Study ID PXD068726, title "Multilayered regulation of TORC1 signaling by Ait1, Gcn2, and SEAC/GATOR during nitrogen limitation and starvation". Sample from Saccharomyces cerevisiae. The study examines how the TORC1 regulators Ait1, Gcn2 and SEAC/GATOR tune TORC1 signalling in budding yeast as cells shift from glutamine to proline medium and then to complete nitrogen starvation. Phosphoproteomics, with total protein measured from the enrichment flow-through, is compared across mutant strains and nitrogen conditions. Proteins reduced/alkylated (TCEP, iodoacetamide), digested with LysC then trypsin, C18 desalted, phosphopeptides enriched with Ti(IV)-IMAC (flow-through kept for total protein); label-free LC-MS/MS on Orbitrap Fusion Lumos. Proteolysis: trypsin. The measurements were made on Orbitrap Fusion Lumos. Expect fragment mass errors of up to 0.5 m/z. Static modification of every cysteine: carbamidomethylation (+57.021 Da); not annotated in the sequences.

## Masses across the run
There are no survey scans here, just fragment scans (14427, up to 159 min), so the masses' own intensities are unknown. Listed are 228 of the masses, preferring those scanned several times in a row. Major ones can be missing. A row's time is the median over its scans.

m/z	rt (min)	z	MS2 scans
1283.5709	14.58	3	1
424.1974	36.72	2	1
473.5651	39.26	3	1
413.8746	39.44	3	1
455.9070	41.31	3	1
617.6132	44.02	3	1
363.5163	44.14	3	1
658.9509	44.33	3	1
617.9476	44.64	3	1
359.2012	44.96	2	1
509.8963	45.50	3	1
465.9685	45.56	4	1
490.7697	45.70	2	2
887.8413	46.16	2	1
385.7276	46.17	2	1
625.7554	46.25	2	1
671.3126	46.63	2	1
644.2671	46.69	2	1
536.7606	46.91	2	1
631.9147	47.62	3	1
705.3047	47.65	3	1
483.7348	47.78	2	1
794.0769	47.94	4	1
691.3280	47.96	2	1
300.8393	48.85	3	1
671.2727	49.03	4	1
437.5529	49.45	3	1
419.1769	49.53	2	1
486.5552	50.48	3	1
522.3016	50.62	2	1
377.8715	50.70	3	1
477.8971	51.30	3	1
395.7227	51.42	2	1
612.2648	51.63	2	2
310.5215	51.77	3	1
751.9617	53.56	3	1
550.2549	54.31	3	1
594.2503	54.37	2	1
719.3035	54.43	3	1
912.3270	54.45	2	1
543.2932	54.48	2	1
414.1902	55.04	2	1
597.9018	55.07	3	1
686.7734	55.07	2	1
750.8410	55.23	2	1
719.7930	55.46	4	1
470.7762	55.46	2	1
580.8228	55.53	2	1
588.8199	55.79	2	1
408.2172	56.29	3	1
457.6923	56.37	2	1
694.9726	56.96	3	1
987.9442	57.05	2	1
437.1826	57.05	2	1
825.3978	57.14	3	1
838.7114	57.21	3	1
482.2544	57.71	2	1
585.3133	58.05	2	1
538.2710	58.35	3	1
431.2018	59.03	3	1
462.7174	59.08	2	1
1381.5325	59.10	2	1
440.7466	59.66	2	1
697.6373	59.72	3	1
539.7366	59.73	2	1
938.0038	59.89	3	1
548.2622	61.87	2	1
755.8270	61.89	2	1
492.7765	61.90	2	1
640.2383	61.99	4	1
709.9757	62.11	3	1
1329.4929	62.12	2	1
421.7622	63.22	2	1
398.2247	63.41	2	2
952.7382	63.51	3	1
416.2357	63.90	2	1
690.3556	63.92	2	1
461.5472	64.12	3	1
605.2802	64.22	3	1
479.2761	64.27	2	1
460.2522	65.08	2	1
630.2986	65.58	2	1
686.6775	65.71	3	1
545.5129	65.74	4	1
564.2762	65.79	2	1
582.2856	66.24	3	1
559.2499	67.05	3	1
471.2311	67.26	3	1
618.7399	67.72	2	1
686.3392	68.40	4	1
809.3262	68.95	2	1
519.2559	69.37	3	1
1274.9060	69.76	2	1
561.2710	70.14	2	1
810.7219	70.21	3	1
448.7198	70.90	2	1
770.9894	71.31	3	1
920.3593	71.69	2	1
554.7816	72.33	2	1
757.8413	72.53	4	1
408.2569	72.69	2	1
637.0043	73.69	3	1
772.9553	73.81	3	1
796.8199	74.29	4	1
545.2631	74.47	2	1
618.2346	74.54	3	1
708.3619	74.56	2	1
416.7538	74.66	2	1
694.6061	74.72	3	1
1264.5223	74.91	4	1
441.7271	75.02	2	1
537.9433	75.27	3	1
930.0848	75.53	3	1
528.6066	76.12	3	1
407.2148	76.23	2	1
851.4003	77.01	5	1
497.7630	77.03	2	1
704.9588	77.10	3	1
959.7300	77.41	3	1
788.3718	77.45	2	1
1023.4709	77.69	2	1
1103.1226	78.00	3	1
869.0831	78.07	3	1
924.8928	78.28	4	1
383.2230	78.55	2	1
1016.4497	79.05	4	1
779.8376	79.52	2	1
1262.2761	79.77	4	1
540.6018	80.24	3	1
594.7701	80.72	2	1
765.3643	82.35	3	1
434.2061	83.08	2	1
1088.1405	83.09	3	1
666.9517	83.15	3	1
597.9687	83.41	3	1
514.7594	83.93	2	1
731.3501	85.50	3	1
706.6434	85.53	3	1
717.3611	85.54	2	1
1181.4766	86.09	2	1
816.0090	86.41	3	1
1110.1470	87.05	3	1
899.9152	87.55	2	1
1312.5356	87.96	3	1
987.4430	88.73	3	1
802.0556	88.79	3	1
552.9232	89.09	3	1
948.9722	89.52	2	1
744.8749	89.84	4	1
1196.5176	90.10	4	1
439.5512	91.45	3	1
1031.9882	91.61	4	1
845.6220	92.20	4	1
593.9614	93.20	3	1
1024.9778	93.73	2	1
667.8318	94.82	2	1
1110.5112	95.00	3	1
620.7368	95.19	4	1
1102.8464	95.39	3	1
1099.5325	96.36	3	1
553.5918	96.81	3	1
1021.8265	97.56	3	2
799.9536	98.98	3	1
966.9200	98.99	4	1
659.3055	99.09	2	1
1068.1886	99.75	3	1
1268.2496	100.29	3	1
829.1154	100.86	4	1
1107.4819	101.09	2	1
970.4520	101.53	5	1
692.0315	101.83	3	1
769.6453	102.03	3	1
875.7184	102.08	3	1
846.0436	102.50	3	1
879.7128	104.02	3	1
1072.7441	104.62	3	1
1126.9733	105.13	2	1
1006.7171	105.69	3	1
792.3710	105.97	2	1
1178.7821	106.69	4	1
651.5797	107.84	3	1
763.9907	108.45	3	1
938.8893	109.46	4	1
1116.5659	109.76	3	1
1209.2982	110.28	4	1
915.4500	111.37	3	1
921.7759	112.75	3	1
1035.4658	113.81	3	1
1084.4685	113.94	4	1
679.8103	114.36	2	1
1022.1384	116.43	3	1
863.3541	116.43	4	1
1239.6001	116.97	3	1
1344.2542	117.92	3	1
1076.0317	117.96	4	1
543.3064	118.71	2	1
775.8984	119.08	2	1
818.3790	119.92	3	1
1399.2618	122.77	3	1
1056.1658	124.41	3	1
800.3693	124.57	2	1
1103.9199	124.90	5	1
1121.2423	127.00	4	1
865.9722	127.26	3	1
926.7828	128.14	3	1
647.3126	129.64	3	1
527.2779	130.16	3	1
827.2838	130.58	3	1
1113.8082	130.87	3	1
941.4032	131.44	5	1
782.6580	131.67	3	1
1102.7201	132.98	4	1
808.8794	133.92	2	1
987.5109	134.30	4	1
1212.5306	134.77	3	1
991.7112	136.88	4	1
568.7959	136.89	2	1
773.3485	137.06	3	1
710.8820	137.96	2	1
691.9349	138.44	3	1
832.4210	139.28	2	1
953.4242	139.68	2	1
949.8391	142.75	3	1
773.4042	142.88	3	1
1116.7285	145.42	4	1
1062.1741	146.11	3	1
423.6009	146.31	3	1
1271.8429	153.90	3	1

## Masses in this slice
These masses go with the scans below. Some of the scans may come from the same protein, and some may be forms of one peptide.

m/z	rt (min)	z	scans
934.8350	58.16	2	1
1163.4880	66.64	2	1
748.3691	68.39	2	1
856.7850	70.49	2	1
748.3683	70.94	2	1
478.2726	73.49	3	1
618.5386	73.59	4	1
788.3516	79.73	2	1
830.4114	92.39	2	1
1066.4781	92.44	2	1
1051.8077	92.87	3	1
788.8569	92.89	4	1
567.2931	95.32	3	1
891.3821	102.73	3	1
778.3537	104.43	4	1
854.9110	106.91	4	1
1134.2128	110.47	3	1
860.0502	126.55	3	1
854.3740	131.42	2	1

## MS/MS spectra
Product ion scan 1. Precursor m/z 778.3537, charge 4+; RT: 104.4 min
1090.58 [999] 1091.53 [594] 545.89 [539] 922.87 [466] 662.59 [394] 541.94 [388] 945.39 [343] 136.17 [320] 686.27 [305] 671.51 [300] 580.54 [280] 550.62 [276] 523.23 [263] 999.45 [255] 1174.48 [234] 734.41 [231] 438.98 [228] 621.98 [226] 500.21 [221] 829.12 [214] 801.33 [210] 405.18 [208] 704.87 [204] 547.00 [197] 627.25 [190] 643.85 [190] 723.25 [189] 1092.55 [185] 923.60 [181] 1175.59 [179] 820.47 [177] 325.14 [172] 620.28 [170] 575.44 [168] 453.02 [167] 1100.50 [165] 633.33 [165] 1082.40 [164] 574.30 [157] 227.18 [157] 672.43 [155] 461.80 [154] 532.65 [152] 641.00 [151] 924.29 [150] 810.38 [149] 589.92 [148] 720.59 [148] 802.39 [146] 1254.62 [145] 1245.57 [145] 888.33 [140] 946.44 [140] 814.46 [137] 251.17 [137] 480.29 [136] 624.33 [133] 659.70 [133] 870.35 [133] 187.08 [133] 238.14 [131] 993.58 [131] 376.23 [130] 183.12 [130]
Likeliest peptide: RRS[Phospho]DNTLPASYPLNAEAGGN[Deamidated]GSDYFSNR, 75%; RRS[Phospho]DNTLPASYPLN[Deamidated]AEAGGNGSDYFSNR, 10%
Ions assigned (best match):
- 376.23: y3
- 523.23: y4
- 686.27: y5
- 801.33: y6
- 888.33: y7
- 945.39: y8
- 1174.48: y11
- 723.25: y14++
- 480.29: b3
- 810.38: b6
- 589.92: b10++
- 671.51: b11++
- 870.35: y7-H2O
- 461.80: b8-H3PO4++
- 993.58: b9-H3PO4
- 1245.57: y12 or b24-H3PO4++
- 136.17: imm Y
- 946.44: y8 13C
- 1175.59: y11 13C

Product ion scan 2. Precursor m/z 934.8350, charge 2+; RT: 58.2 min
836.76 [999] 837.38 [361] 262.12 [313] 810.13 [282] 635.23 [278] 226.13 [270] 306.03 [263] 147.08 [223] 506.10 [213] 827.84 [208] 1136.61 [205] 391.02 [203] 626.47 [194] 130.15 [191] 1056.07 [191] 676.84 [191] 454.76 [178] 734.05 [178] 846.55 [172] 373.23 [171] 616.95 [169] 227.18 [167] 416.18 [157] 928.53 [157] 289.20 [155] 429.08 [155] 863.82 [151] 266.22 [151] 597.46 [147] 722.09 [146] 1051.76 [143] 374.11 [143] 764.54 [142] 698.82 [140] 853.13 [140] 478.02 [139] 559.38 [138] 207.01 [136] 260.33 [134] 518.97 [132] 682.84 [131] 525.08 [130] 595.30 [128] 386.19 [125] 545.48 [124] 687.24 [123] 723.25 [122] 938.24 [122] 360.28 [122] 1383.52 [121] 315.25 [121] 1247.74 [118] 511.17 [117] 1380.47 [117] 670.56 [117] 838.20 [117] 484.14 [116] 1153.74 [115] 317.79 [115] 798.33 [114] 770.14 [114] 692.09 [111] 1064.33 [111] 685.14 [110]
Likeliest peptide: RAAS[Phospho]EES[Phospho]DVEEDEDK, 99%
Ions assigned:
- 147.08: y1
- 262.12: y2
- 391.02: y3
- 506.10: y4
- 635.23: y5
- 595.30: b5
- 454.76: b8-H3PO4++
- 1380.47: b12-H3PO4

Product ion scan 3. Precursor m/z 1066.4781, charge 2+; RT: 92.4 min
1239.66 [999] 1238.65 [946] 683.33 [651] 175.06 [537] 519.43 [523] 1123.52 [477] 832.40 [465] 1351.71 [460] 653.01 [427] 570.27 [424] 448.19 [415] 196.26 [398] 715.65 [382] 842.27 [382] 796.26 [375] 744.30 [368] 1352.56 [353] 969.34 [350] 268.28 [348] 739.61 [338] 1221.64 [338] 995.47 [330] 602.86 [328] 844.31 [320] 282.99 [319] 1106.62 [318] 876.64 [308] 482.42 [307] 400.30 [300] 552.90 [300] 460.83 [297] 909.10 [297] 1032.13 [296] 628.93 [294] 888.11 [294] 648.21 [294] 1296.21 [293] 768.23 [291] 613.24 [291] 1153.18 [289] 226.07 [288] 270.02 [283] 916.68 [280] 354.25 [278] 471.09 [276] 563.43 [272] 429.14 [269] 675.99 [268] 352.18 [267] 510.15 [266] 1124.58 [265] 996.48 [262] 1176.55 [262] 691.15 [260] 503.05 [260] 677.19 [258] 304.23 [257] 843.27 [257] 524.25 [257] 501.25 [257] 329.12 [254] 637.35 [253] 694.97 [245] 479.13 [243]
Likeliest peptide: IATS[Phospho]QEAIDQYNAQATGDR, 50%; IAT[Phospho]SQEAIDQYNAQATGDR, 40%
Ions assigned (best match):
- 175.06: y1
- 448.19: y4
- 519.43: y5
- 832.40: y8
- 995.47: y9
- 1123.52: y10
- 1238.65: y11
- 1351.71: y12
- 329.12: y3-H2O
- 501.25: y5-H2O
- 268.28: b3-H2O
- 563.43: b5-H2O
- 683.33: b7-H3PO4
- 796.26: b8-H3PO4
- 996.48: y9 13C
- 1124.58: y10 13C
- 1352.56: y12 13C

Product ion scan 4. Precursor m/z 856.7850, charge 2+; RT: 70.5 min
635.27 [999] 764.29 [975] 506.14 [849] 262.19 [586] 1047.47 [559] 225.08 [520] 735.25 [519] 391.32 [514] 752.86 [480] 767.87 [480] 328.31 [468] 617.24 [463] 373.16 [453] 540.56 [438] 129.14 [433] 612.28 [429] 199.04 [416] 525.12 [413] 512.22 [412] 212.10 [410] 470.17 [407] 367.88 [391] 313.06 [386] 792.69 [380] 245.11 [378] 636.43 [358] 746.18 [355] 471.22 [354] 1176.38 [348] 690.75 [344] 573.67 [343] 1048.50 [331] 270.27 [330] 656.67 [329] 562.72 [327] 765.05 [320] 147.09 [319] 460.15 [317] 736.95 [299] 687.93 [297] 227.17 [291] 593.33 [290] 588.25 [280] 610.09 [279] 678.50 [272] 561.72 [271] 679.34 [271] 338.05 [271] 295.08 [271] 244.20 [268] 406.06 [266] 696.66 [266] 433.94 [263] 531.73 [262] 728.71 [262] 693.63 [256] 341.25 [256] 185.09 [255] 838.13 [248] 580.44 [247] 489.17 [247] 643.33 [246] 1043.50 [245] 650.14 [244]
Relative to scan 2, the neutral mass is about 156.10 Da lighter. The peaks in common include scan 2's y1, y2, y3, y4 and y5.
Likeliest peptide: AAS[Phospho]EES[Phospho]DVEEDEDK, 99%
Ions assigned:
- 147.09: y1
- 262.19: y2
- 391.32: y3
- 506.14: y4
- 635.27: y5
- 764.29: y6
- 735.25: b6
- 129.14: y1-H2O
- 244.20: y2-H2O
- 489.17: y4-NH3
- 1047.47: y9-H3PO4
- 736.95: y12-H3PO4++
- 212.10: b3-H3PO4
- 341.25: b4-H3PO4
- 470.17: b5-H3PO4
- 636.43: y5 13C
- 1048.50: y9-H3PO4 13C

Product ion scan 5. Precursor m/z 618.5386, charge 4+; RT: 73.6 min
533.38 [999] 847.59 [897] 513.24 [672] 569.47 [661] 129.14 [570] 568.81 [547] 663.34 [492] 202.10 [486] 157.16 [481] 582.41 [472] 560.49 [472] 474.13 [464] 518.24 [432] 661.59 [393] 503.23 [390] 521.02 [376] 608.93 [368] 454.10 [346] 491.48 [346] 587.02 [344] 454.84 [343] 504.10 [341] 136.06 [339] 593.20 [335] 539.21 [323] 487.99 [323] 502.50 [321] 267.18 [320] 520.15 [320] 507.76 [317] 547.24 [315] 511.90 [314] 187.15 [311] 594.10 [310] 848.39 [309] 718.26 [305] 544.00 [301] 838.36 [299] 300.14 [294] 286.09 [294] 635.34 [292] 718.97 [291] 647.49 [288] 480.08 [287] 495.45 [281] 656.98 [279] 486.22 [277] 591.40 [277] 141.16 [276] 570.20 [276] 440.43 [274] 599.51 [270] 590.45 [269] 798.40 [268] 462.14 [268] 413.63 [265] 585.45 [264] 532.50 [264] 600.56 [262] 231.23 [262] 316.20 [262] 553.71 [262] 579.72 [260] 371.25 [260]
Likeliest peptide: no reliable match

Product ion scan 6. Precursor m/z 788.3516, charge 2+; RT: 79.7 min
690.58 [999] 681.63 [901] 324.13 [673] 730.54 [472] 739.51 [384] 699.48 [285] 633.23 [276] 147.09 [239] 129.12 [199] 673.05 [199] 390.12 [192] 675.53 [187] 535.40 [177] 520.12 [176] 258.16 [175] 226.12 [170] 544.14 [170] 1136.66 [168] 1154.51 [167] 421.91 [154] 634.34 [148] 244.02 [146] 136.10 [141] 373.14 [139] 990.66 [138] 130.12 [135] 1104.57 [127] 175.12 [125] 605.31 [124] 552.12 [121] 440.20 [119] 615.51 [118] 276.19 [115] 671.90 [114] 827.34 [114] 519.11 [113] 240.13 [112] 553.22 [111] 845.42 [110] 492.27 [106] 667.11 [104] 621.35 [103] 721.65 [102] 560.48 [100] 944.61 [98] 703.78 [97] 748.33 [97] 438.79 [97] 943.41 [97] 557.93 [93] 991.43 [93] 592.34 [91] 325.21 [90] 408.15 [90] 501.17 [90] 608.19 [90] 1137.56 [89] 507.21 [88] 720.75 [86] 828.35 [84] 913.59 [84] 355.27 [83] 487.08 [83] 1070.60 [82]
Likeliest peptide: RS[Phospho]PVIGSS[Phospho]LENEK, 50%; RS[Phospho]PVIGS[Phospho]SLENEK, 45%
Ions assigned (best match):
- 147.09: y1
- 276.19: y2
- 390.12: y3
- 519.11: y4
- 943.41: y8
- 324.13: b2
- 520.12: b4
- 633.23: b5
- 373.14: y3-NH3
- 501.17: y4-H2O
- 845.42: y8-H3PO4
- 1154.51: y11-H3PO4
- 226.12: b2-H3PO4
- 592.34: b6-H3PO4
- 129.12: a1
- 492.27: a4
- 605.31: a5
- 739.51: prec-H3PO4++
- 634.34: b5 13C

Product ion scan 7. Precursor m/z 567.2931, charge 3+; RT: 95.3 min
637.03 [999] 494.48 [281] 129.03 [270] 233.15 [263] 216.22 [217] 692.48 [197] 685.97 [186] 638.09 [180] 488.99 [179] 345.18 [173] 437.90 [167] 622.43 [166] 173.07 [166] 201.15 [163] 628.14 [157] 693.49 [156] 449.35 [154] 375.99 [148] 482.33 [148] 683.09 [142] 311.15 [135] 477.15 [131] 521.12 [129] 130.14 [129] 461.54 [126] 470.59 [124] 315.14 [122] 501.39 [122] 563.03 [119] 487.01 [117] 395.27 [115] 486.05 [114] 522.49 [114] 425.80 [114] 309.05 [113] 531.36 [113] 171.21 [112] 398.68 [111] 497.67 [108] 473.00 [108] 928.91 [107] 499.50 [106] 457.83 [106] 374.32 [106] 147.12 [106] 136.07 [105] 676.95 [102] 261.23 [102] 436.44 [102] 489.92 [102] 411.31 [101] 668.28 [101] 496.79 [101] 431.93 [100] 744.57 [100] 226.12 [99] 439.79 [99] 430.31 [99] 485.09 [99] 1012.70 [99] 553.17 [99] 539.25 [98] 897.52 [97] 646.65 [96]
Likeliest peptide: LSQPYDTLLRS[Phospho]PTK selected as M+1, 95%
Ions assigned:
- 147.12: y1
- 345.18: y3
- 668.28: y5
- 685.97: y11++
- 201.15: b2
- 897.52: y8-H3PO4
- 744.57: y13-H3PO4++
- 311.15: b3-H2O
- 173.07: a2 or y3++
- 637.03: y11-H3PO4++ or y10++
- 136.07: imm Y

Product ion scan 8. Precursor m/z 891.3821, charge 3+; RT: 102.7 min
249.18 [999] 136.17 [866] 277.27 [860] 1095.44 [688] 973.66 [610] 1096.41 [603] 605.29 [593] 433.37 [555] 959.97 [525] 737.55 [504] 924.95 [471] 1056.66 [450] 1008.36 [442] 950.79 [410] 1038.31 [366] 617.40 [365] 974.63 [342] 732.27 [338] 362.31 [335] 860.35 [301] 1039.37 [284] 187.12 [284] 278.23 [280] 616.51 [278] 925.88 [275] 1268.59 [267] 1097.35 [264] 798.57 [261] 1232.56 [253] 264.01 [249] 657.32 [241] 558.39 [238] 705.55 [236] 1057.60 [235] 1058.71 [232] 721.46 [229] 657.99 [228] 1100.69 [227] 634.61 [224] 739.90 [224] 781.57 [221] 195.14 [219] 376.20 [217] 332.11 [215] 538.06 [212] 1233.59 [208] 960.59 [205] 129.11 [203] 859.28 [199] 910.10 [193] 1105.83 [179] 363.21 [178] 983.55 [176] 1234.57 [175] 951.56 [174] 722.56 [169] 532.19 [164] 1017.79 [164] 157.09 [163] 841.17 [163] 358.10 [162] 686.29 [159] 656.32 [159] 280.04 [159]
Likeliest peptide: IYVSPPS[Phospho]PTGDFVHGSCADGDNGSR, 85%; IYVSPPSPT[Phospho]GDFVHGSCADGDNGSR, 5%; IYVS[Phospho]PPSPTGDFVHGSCADGDNGSR, 5%
Ions assigned (best match):
- 433.37: y4
- 605.29: y6
- 1038.31: y10
- 1095.44: y11
- 1232.56: y12
- 739.90: y14++
- 924.95: y18++
- 1008.36: y19++
- 1105.83: y21++
- 737.55: y21+++
- 277.27: b2
- 376.20: b3
- 657.32: b6
- 157.09: y1-H2O
- 249.18: a2
- 1056.66: y21-H3PO4++ or y20++
- 136.17: imm Y
- 1039.37: y10 13C
- 1096.41: y11 13C
- 1233.59: y12 13C

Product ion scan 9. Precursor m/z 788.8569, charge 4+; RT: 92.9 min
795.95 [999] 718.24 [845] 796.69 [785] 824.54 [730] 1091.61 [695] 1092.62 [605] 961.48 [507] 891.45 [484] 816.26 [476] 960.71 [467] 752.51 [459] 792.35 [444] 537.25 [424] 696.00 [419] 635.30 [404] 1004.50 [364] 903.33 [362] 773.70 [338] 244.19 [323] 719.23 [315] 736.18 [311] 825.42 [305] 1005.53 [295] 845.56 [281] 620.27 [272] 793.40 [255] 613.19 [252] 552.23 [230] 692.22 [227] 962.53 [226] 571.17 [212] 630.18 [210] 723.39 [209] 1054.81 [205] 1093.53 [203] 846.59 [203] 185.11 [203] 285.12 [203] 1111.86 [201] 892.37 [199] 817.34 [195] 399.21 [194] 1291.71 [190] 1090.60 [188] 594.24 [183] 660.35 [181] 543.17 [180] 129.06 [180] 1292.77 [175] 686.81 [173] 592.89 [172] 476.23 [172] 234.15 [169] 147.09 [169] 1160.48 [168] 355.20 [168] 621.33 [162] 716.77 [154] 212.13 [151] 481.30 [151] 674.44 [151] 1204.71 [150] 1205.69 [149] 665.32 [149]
Likeliest peptide: S[Phospho]RES[Phospho]ITPNGMDDVSISNVEHPRPTEPK, 80%; S[Phospho]RESIT[Phospho]PNGMDDVSISNVEHPRPTEPK, 15%
Ions assigned (best match):
- 147.09: y1
- 244.19: y2
- 571.17: y5
- 824.54: y7
- 961.48: y8
- 481.30: y8++
- 1090.60: y9
- 696.00: y12++
- 752.51: y13++
- 795.95: y14++
- 845.56: y15++
- 903.33: y16++
- 960.71: y17++
- 1054.81: y19++
- 1111.86: y20++
- 1160.48: y21++
- 620.27: b4
- 1291.71: b22++
- 129.06: y1-H2O
- 635.30: b5-H3PO4
- 1004.50: b9-H3PO4
- 1204.71: b21-H2O++
- 355.20: b3-H3PO4 or y3-H2O
- 816.26: b6-H2O or b14-H2O++
- 962.53: y8 13C
- 1005.53: b9-H3PO4 13C

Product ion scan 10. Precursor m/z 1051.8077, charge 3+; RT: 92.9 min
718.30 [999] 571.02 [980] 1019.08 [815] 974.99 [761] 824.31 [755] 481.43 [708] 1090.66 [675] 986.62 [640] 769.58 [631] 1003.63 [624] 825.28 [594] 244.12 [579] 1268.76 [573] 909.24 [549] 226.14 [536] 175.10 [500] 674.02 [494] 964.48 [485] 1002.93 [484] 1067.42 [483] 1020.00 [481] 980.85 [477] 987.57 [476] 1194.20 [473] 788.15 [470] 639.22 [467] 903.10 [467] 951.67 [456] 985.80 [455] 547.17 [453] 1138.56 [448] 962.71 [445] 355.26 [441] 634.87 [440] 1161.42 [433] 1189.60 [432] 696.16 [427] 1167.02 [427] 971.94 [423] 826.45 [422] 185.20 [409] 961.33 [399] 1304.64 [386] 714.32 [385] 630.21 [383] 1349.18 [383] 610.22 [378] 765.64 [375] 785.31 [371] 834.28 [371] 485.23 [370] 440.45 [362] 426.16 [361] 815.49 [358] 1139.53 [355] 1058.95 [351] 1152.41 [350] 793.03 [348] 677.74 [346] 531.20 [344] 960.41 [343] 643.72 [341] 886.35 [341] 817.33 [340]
Likeliest peptide: S[Phospho]RES[Phospho]ITPNGMDDVSISNVEHPRPTEPK selected as M+1, 40%; S[Phospho]RESIT[Phospho]PNGMDDVSISNVEHPRPTEPK selected as M+1, 25%; SRES[Phospho]IT[Phospho]PNGMDDVSISNVEHPRPTEPK selected as M+1, 15%
Ions assigned (best match):
- 244.12: y2
- 571.02: y5
- 824.31: y7
- 961.33: y8
- 1090.66: y9
- 1189.60: y10
- 531.20: y14+++
- 903.10: y16++
- 960.41: y17++
- 834.28: b6
- 226.14: b2-H3PO4 or y2-H2O
- 1019.08: prec-H3PO4+++

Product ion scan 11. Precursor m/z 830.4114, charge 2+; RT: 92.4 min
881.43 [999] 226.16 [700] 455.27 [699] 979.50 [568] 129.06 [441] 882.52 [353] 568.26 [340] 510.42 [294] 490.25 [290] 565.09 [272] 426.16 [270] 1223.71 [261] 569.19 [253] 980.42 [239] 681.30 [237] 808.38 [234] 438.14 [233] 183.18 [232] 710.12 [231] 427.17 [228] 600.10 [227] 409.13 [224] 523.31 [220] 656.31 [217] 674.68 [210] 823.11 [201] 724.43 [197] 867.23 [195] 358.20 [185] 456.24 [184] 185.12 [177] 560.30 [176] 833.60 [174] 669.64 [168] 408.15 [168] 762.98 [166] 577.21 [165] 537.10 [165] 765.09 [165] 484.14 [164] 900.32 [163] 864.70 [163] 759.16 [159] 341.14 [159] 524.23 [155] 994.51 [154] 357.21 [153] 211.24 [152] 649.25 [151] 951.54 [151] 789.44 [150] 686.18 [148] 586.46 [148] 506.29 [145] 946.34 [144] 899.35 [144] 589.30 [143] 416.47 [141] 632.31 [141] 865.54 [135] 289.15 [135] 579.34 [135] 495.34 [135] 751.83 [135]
Likeliest peptide: IPQNDIPQTES[Phospho]PLK, 99%
Ions assigned:
- 357.21: y3
- 979.50: y8
- 490.25: y8++
- 211.24: b2
- 568.26: b5
- 681.30: b6
- 129.06: y1-H2O
- 426.16: y4-H3PO4
- 506.29: y4-H2O
- 656.31: y6-H3PO4
- 881.43: y8-H3PO4
- 994.51: y9-H3PO4
- 1223.71: y11-H3PO4
- 183.18: a2
- 980.42: y8 13C

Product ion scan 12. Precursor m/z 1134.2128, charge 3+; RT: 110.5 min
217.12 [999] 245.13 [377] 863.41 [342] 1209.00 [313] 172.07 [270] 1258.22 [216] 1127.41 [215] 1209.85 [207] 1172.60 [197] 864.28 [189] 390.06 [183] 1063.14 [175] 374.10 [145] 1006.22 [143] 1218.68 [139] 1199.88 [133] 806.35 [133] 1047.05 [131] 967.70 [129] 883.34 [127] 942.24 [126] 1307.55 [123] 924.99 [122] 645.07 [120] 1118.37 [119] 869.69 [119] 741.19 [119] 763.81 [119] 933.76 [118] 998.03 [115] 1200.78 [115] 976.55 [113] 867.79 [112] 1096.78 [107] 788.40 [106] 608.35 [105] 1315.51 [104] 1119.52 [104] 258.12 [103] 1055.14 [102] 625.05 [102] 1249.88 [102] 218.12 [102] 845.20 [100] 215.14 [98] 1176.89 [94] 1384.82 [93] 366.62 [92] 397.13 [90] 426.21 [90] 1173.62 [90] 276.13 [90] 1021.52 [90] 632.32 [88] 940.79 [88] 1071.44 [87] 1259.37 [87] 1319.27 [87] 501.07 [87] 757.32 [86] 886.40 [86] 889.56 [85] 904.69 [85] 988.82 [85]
Likeliest peptide: MLEEGNNVYEIQDLEKRS[Phospho]PVIGSSLENEK, 99%
Ions assigned:
- 276.13: y2
- 390.06: y3
- 632.32: y5
- 806.35: y7
- 863.41: y8
- 976.55: y9
- 1172.60: y11
- 933.76: y16++
- 1055.14: y18++
- 245.13: b2
- 374.10: b3
- 889.56: b15++
- 258.12: y2-H2O
- 1006.22: y18-H3PO4++
- 1209.00: y21-H3PO4++
- 217.12: a2
- 788.40: b7 or y7-H2O
- 864.28: y8 13C
- 1173.62: y11 13C

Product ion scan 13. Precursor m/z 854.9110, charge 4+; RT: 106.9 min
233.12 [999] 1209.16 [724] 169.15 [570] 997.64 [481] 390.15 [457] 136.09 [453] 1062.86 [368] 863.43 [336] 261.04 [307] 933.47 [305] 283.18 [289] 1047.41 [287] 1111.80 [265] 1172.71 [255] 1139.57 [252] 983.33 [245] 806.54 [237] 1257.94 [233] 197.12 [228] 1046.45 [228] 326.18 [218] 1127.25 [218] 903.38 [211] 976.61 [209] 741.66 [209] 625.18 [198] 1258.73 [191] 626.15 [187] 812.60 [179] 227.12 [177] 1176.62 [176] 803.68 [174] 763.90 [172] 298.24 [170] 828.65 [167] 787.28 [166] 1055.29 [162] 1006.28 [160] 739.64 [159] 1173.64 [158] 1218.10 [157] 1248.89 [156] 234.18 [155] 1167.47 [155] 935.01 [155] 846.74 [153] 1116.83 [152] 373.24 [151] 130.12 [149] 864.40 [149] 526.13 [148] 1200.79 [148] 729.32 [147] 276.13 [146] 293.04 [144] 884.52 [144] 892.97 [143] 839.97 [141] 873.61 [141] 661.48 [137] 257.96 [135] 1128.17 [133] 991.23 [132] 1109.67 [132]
Relative to scan 12, the neutral mass is about 16.00 Da heavier. Recurring here: that scan's y2, y7, y8, y9, y11, y16++ and y18++. Moved by the same mass: that scan's b2 to 261.04.
Likeliest peptide: M[Oxidation]LEEGNNVYEIQDLEKRS[Phospho]PVIGSSLENEK, 99%
Ions assigned:
- 276.13: y2
- 806.54: y7
- 863.43: y8
- 976.61: y9
- 1172.71: y11
- 812.60: y14++
- 933.47: y16++
- 991.23: y17++
- 1055.29: y18++
- 1111.80: y19++
- 741.66: y19+++
- 1257.94: y21++
- 261.04: b2
- 903.38: b8
- 130.12: y1-NH3
- 884.52: y16-H3PO4++
- 1006.28: y18-H3PO4++
- 1062.86: y19-H3PO4++
- 1127.25: y20-H3PO4++
- 787.28: b7-NH3
- 233.12: a2
- 390.15: y3 or b3
- 136.09: imm Y
- 864.40: y8 13C
- 1173.64: y11 13C

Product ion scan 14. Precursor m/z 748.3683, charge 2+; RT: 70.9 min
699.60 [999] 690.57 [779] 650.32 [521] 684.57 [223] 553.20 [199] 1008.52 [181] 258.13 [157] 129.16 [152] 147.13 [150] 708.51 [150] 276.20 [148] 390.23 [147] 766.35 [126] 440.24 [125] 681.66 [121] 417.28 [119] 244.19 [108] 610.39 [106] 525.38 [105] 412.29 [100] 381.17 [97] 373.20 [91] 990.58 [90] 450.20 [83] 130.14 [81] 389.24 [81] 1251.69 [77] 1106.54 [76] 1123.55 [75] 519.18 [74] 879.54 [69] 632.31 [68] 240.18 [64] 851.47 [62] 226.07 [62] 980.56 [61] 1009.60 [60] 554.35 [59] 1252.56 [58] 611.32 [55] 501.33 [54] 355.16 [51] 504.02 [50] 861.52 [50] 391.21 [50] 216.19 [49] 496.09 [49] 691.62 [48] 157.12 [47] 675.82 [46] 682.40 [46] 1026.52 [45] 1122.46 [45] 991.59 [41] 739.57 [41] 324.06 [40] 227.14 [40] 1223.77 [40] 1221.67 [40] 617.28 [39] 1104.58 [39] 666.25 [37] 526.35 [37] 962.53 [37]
Against scan 12, the neutral mass is about 1904.89 Da lighter. The peaks in common include that scan's y2, y3 and y5.
Likeliest peptide: RSPVIGS[Phospho]SLENEK, 70%; RSPVIGSS[Phospho]LENEK, 25%
Ions assigned (best match):
- 147.13: y1
- 276.20: y2
- 390.23: y3
- 519.18: y4
- 632.31: y5
- 244.19: b2
- 440.24: b4
- 610.39: b6
- 389.24: b7++
- 1106.54: b10
- 258.13: y2-H2O
- 373.20: y3-NH3
- 501.33: y4-H2O
- 226.07: b2-H2O
- 324.06: b3-NH3
- 766.35: b8-H3PO4
- 879.54: b9-H3PO4
- 1008.52: b10-H3PO4
- 1251.69: b12-H3PO4
- 216.19: a2
- 412.29: a4
- 525.38: a5
- 129.16: a1 or y1-H2O
- 699.60: prec-H3PO4++
- 739.57: prec-H2O++
- 391.21: y3 13C
- 611.32: b6 13C
- 1009.60: b10-H3PO4 13C

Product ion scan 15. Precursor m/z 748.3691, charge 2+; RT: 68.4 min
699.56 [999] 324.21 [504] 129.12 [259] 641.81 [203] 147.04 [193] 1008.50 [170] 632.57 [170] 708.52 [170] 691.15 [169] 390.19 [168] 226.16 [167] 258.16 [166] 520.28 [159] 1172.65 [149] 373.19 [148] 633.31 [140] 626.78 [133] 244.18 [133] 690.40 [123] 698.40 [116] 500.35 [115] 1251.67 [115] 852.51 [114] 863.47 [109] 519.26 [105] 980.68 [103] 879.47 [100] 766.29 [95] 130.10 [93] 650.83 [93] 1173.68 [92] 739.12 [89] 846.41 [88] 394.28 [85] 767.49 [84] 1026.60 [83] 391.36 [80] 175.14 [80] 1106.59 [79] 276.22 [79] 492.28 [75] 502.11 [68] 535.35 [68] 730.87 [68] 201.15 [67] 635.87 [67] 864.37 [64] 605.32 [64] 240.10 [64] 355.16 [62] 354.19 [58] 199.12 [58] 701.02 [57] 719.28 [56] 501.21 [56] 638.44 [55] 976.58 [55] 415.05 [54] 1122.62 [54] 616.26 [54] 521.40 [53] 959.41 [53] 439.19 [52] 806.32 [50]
Relative to scan 12, this peptide measures about 1904.89 Da lighter. Shared peaks include that scan's y2, y3, y7, y8, y9 and y11.
Likeliest peptide: RS[Phospho]PVIGSSLENEK, 99%
Ions assigned:
- 147.04: y1
- 276.22: y2
- 390.19: y3
- 519.26: y4
- 719.28: y6
- 806.32: y7
- 863.47: y8
- 976.58: y9
- 1172.65: y11
- 324.21: b2
- 520.28: b4
- 633.31: b5
- 690.40: b6
- 1106.59: b10
- 258.16: y2-H2O
- 373.19: y3-NH3
- 226.16: b2-H3PO4
- 535.35: b5-H3PO4
- 616.26: b5-NH3
- 879.47: b9-H3PO4
- 1008.50: b10-H3PO4
- 1122.62: b11-H3PO4
- 1251.67: b12-H3PO4
- 492.28: a4
- 605.32: a5
- 129.12: a1 or y1-H2O
- 846.41: b8-H2O or y8-NH3
- 699.56: prec-H3PO4++
- 521.40: b4 13C
- 1173.68: y11 13C

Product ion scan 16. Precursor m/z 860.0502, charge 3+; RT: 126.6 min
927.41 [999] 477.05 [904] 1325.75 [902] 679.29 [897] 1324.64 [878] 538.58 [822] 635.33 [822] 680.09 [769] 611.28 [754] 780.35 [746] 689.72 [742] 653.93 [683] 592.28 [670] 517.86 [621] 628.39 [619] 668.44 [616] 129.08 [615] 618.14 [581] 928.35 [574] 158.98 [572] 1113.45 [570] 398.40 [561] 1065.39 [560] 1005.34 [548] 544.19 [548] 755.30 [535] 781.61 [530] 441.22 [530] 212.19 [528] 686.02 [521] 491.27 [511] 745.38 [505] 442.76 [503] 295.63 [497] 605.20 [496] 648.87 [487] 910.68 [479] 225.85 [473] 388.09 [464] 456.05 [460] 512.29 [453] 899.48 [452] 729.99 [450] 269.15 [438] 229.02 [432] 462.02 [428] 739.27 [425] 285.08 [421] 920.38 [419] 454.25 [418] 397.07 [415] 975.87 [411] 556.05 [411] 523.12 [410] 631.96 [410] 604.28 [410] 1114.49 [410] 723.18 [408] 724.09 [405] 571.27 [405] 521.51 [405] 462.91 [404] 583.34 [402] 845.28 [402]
Likeliest peptide: S[Phospho]VSMADLSVAAAAPNGEFTSTSNDR, 50%; SVS[Phospho]MADLSVAAAAPNGEFTSTSNDR, 25%; SVSMADLS[Phospho]VAAAAPNGEFTSTSNDR, 15%
Ions assigned (best match):
- 491.27: y4
- 592.28: y5
- 679.29: y6
- 780.35: y7
- 927.41: y8
- 1113.45: y10
- 1324.64: y12
- 928.35: y8 13C
- 1114.49: y10 13C
- 1325.75: y12 13C

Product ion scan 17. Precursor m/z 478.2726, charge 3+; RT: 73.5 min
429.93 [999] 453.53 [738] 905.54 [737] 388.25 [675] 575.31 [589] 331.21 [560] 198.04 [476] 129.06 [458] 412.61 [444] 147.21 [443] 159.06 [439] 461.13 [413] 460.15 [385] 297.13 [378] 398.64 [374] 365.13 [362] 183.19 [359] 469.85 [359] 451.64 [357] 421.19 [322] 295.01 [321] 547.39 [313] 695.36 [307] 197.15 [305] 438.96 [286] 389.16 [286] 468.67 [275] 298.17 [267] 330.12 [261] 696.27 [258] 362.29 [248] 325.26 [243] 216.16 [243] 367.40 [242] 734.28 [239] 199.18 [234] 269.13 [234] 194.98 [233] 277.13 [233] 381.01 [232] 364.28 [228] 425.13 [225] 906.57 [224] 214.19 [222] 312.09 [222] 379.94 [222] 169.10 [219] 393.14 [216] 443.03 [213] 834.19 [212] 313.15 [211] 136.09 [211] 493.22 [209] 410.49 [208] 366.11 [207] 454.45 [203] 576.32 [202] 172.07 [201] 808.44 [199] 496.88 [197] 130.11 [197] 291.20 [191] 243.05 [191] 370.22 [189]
Likeliest peptide: none found

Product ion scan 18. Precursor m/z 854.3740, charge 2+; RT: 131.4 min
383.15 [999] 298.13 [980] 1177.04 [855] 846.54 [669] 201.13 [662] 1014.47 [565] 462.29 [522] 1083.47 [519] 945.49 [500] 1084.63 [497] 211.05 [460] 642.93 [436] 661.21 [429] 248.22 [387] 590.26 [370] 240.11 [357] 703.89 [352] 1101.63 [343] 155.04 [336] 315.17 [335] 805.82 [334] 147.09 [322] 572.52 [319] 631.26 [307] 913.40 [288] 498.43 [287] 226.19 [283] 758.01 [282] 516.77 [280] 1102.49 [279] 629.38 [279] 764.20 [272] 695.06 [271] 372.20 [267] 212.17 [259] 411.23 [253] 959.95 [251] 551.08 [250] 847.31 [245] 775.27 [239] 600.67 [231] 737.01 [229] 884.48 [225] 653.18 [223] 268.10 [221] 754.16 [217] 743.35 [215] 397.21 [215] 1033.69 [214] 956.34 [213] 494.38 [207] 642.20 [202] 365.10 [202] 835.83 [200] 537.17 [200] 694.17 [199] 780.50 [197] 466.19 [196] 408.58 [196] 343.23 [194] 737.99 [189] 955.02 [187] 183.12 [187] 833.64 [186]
Likeliest peptide: DLS[Phospho]LS[Phospho]SVANAQDVTK, 85%; DLS[Phospho]LSS[Phospho]VANAQDVTK, 10%
Ions assigned (best match):
- 147.09: y1
- 248.22: y2
- 462.29: y4
- 590.26: y5
- 661.21: y6
- 775.27: y7
- 846.54: y8
- 945.49: y9
- 516.77: y10++
- 1101.63: y11-H3PO4
- 211.05: b2-H2O
- 298.13: b3-H3PO4
- 411.23: b4-H3PO4
- 201.13: a2
- 805.82: prec-H3PO4++
- 1102.49: y11-H3PO4 13C

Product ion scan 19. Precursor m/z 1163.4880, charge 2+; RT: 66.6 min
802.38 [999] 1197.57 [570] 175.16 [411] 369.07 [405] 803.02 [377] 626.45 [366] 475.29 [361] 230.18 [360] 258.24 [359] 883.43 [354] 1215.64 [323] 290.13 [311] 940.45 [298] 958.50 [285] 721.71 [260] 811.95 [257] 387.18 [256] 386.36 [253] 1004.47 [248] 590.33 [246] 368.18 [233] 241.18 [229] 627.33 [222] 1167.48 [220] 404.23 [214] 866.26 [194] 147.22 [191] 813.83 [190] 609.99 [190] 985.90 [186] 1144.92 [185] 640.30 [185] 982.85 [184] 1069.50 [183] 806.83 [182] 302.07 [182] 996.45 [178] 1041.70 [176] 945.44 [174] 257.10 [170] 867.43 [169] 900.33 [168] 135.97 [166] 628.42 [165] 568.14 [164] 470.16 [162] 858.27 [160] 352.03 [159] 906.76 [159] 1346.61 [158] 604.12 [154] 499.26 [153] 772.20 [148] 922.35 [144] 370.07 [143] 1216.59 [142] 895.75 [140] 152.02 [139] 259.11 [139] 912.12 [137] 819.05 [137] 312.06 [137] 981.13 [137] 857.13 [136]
Likeliest peptide: QEEQEQQIEQSS[Phospho]PTEANDR, 85%; QEEQEQQIEQS[Phospho]SPTEANDR, 15%
Ions assigned (best match):
- 175.16: y1
- 290.13: y2
- 404.23: y3
- 475.29: y4
- 802.38: y7
- 258.24: b2
- 387.18: b3
- 772.20: b6
- 900.33: b7
- 958.50: y9-H3PO4
- 1167.48: y10-NH3
- 1215.64: y11-H3PO4
- 241.18: b2-NH3
- 883.43: b7-NH3
- 996.45: b8-NH3
- 230.18: a2
- 1216.59: y11-H3PO4 13C

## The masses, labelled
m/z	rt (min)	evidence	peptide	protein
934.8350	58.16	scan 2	RAAS[Phospho]EES[Phospho]DVEEDEDK	ERB1
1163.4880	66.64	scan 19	QEEQEQQIEQSS[Phospho]PTEANDR (site uncertain)	CYR1
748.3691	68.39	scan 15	RS[Phospho]PVIGSSLENEK	FCY2
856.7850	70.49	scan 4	AAS[Phospho]EES[Phospho]DVEEDEDK	ERB1
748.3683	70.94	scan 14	RSPVIGS[Phospho]SLENEK (site uncertain)	FCY2
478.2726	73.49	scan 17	unknown	-
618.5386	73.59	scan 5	unknown	-
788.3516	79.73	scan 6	RS[Phospho]PVIGSS[Phospho]LENEK (site uncertain)	FCY2
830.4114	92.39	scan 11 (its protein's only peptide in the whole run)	IPQNDIPQTES[Phospho]PLK	SSN2 (rests on one peptide)
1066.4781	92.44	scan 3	IATS[Phospho]QEAIDQYNAQATGDR (site uncertain)	SDH8
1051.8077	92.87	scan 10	S[Phospho]RES[Phospho]ITPNGMDDVSISNVEHPRPTEPK selected as M+1 (only a guess)	CYR1, if the peptide is right
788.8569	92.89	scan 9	S[Phospho]RES[Phospho]ITPNGMDDVSISNVEHPRPTEPK (site uncertain)	CYR1
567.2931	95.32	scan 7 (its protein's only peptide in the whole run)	LSQPYDTLLRS[Phospho]PTK selected as M+1	FKH2 (rests on one peptide)
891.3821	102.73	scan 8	IYVSPPS[Phospho]PTGDFVHGSCADGDNGSR (site uncertain)	PPZ2
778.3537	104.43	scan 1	RRS[Phospho]DNTLPASYPLNAEAGGN[Deamidated]GSDYFSNR (uncertain)	PPZ2
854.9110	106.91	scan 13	M[Oxidation]LEEGNNVYEIQDLEKRS[Phospho]PVIGSSLENEK	FCY2
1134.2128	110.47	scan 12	MLEEGNNVYEIQDLEKRS[Phospho]PVIGSSLENEK	FCY2
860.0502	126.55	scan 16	S[Phospho]VSMADLSVAAAAPNGEFTSTSNDR (site uncertain)	CYR1
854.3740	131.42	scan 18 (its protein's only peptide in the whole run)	DLS[Phospho]LS[Phospho]SVANAQDVTK (site uncertain)	FLC1 (rests on one peptide)

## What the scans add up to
- Scans 1 and 8: 2 peptides of Serine/threonine-protein phosphatase PP-Z2 (PPZ2, P33329). These scans cover residues 222-249 and 356-380 of its 710 residues.
- Scans 2 and 4: 2 peptides of Ribosome biogenesis protein ERB1 (ERB1, Q04660). These scans cover residues 17-31 of its 807 residues.
- Scans 6, 12, 13, 14 and 15: 2 peptides of Purine-cytosine permease FCY2 (FCY2, P17064). These scans cover residues 1-29 of its 533 residues.
- Scans 9, 16 and 19: 3 peptides of Adenylate cyclase (CYR1, P08678). These scans cover residues 17-35, 75-101 and 433-457 of its 2026 residues. Scan 10 may belong here too.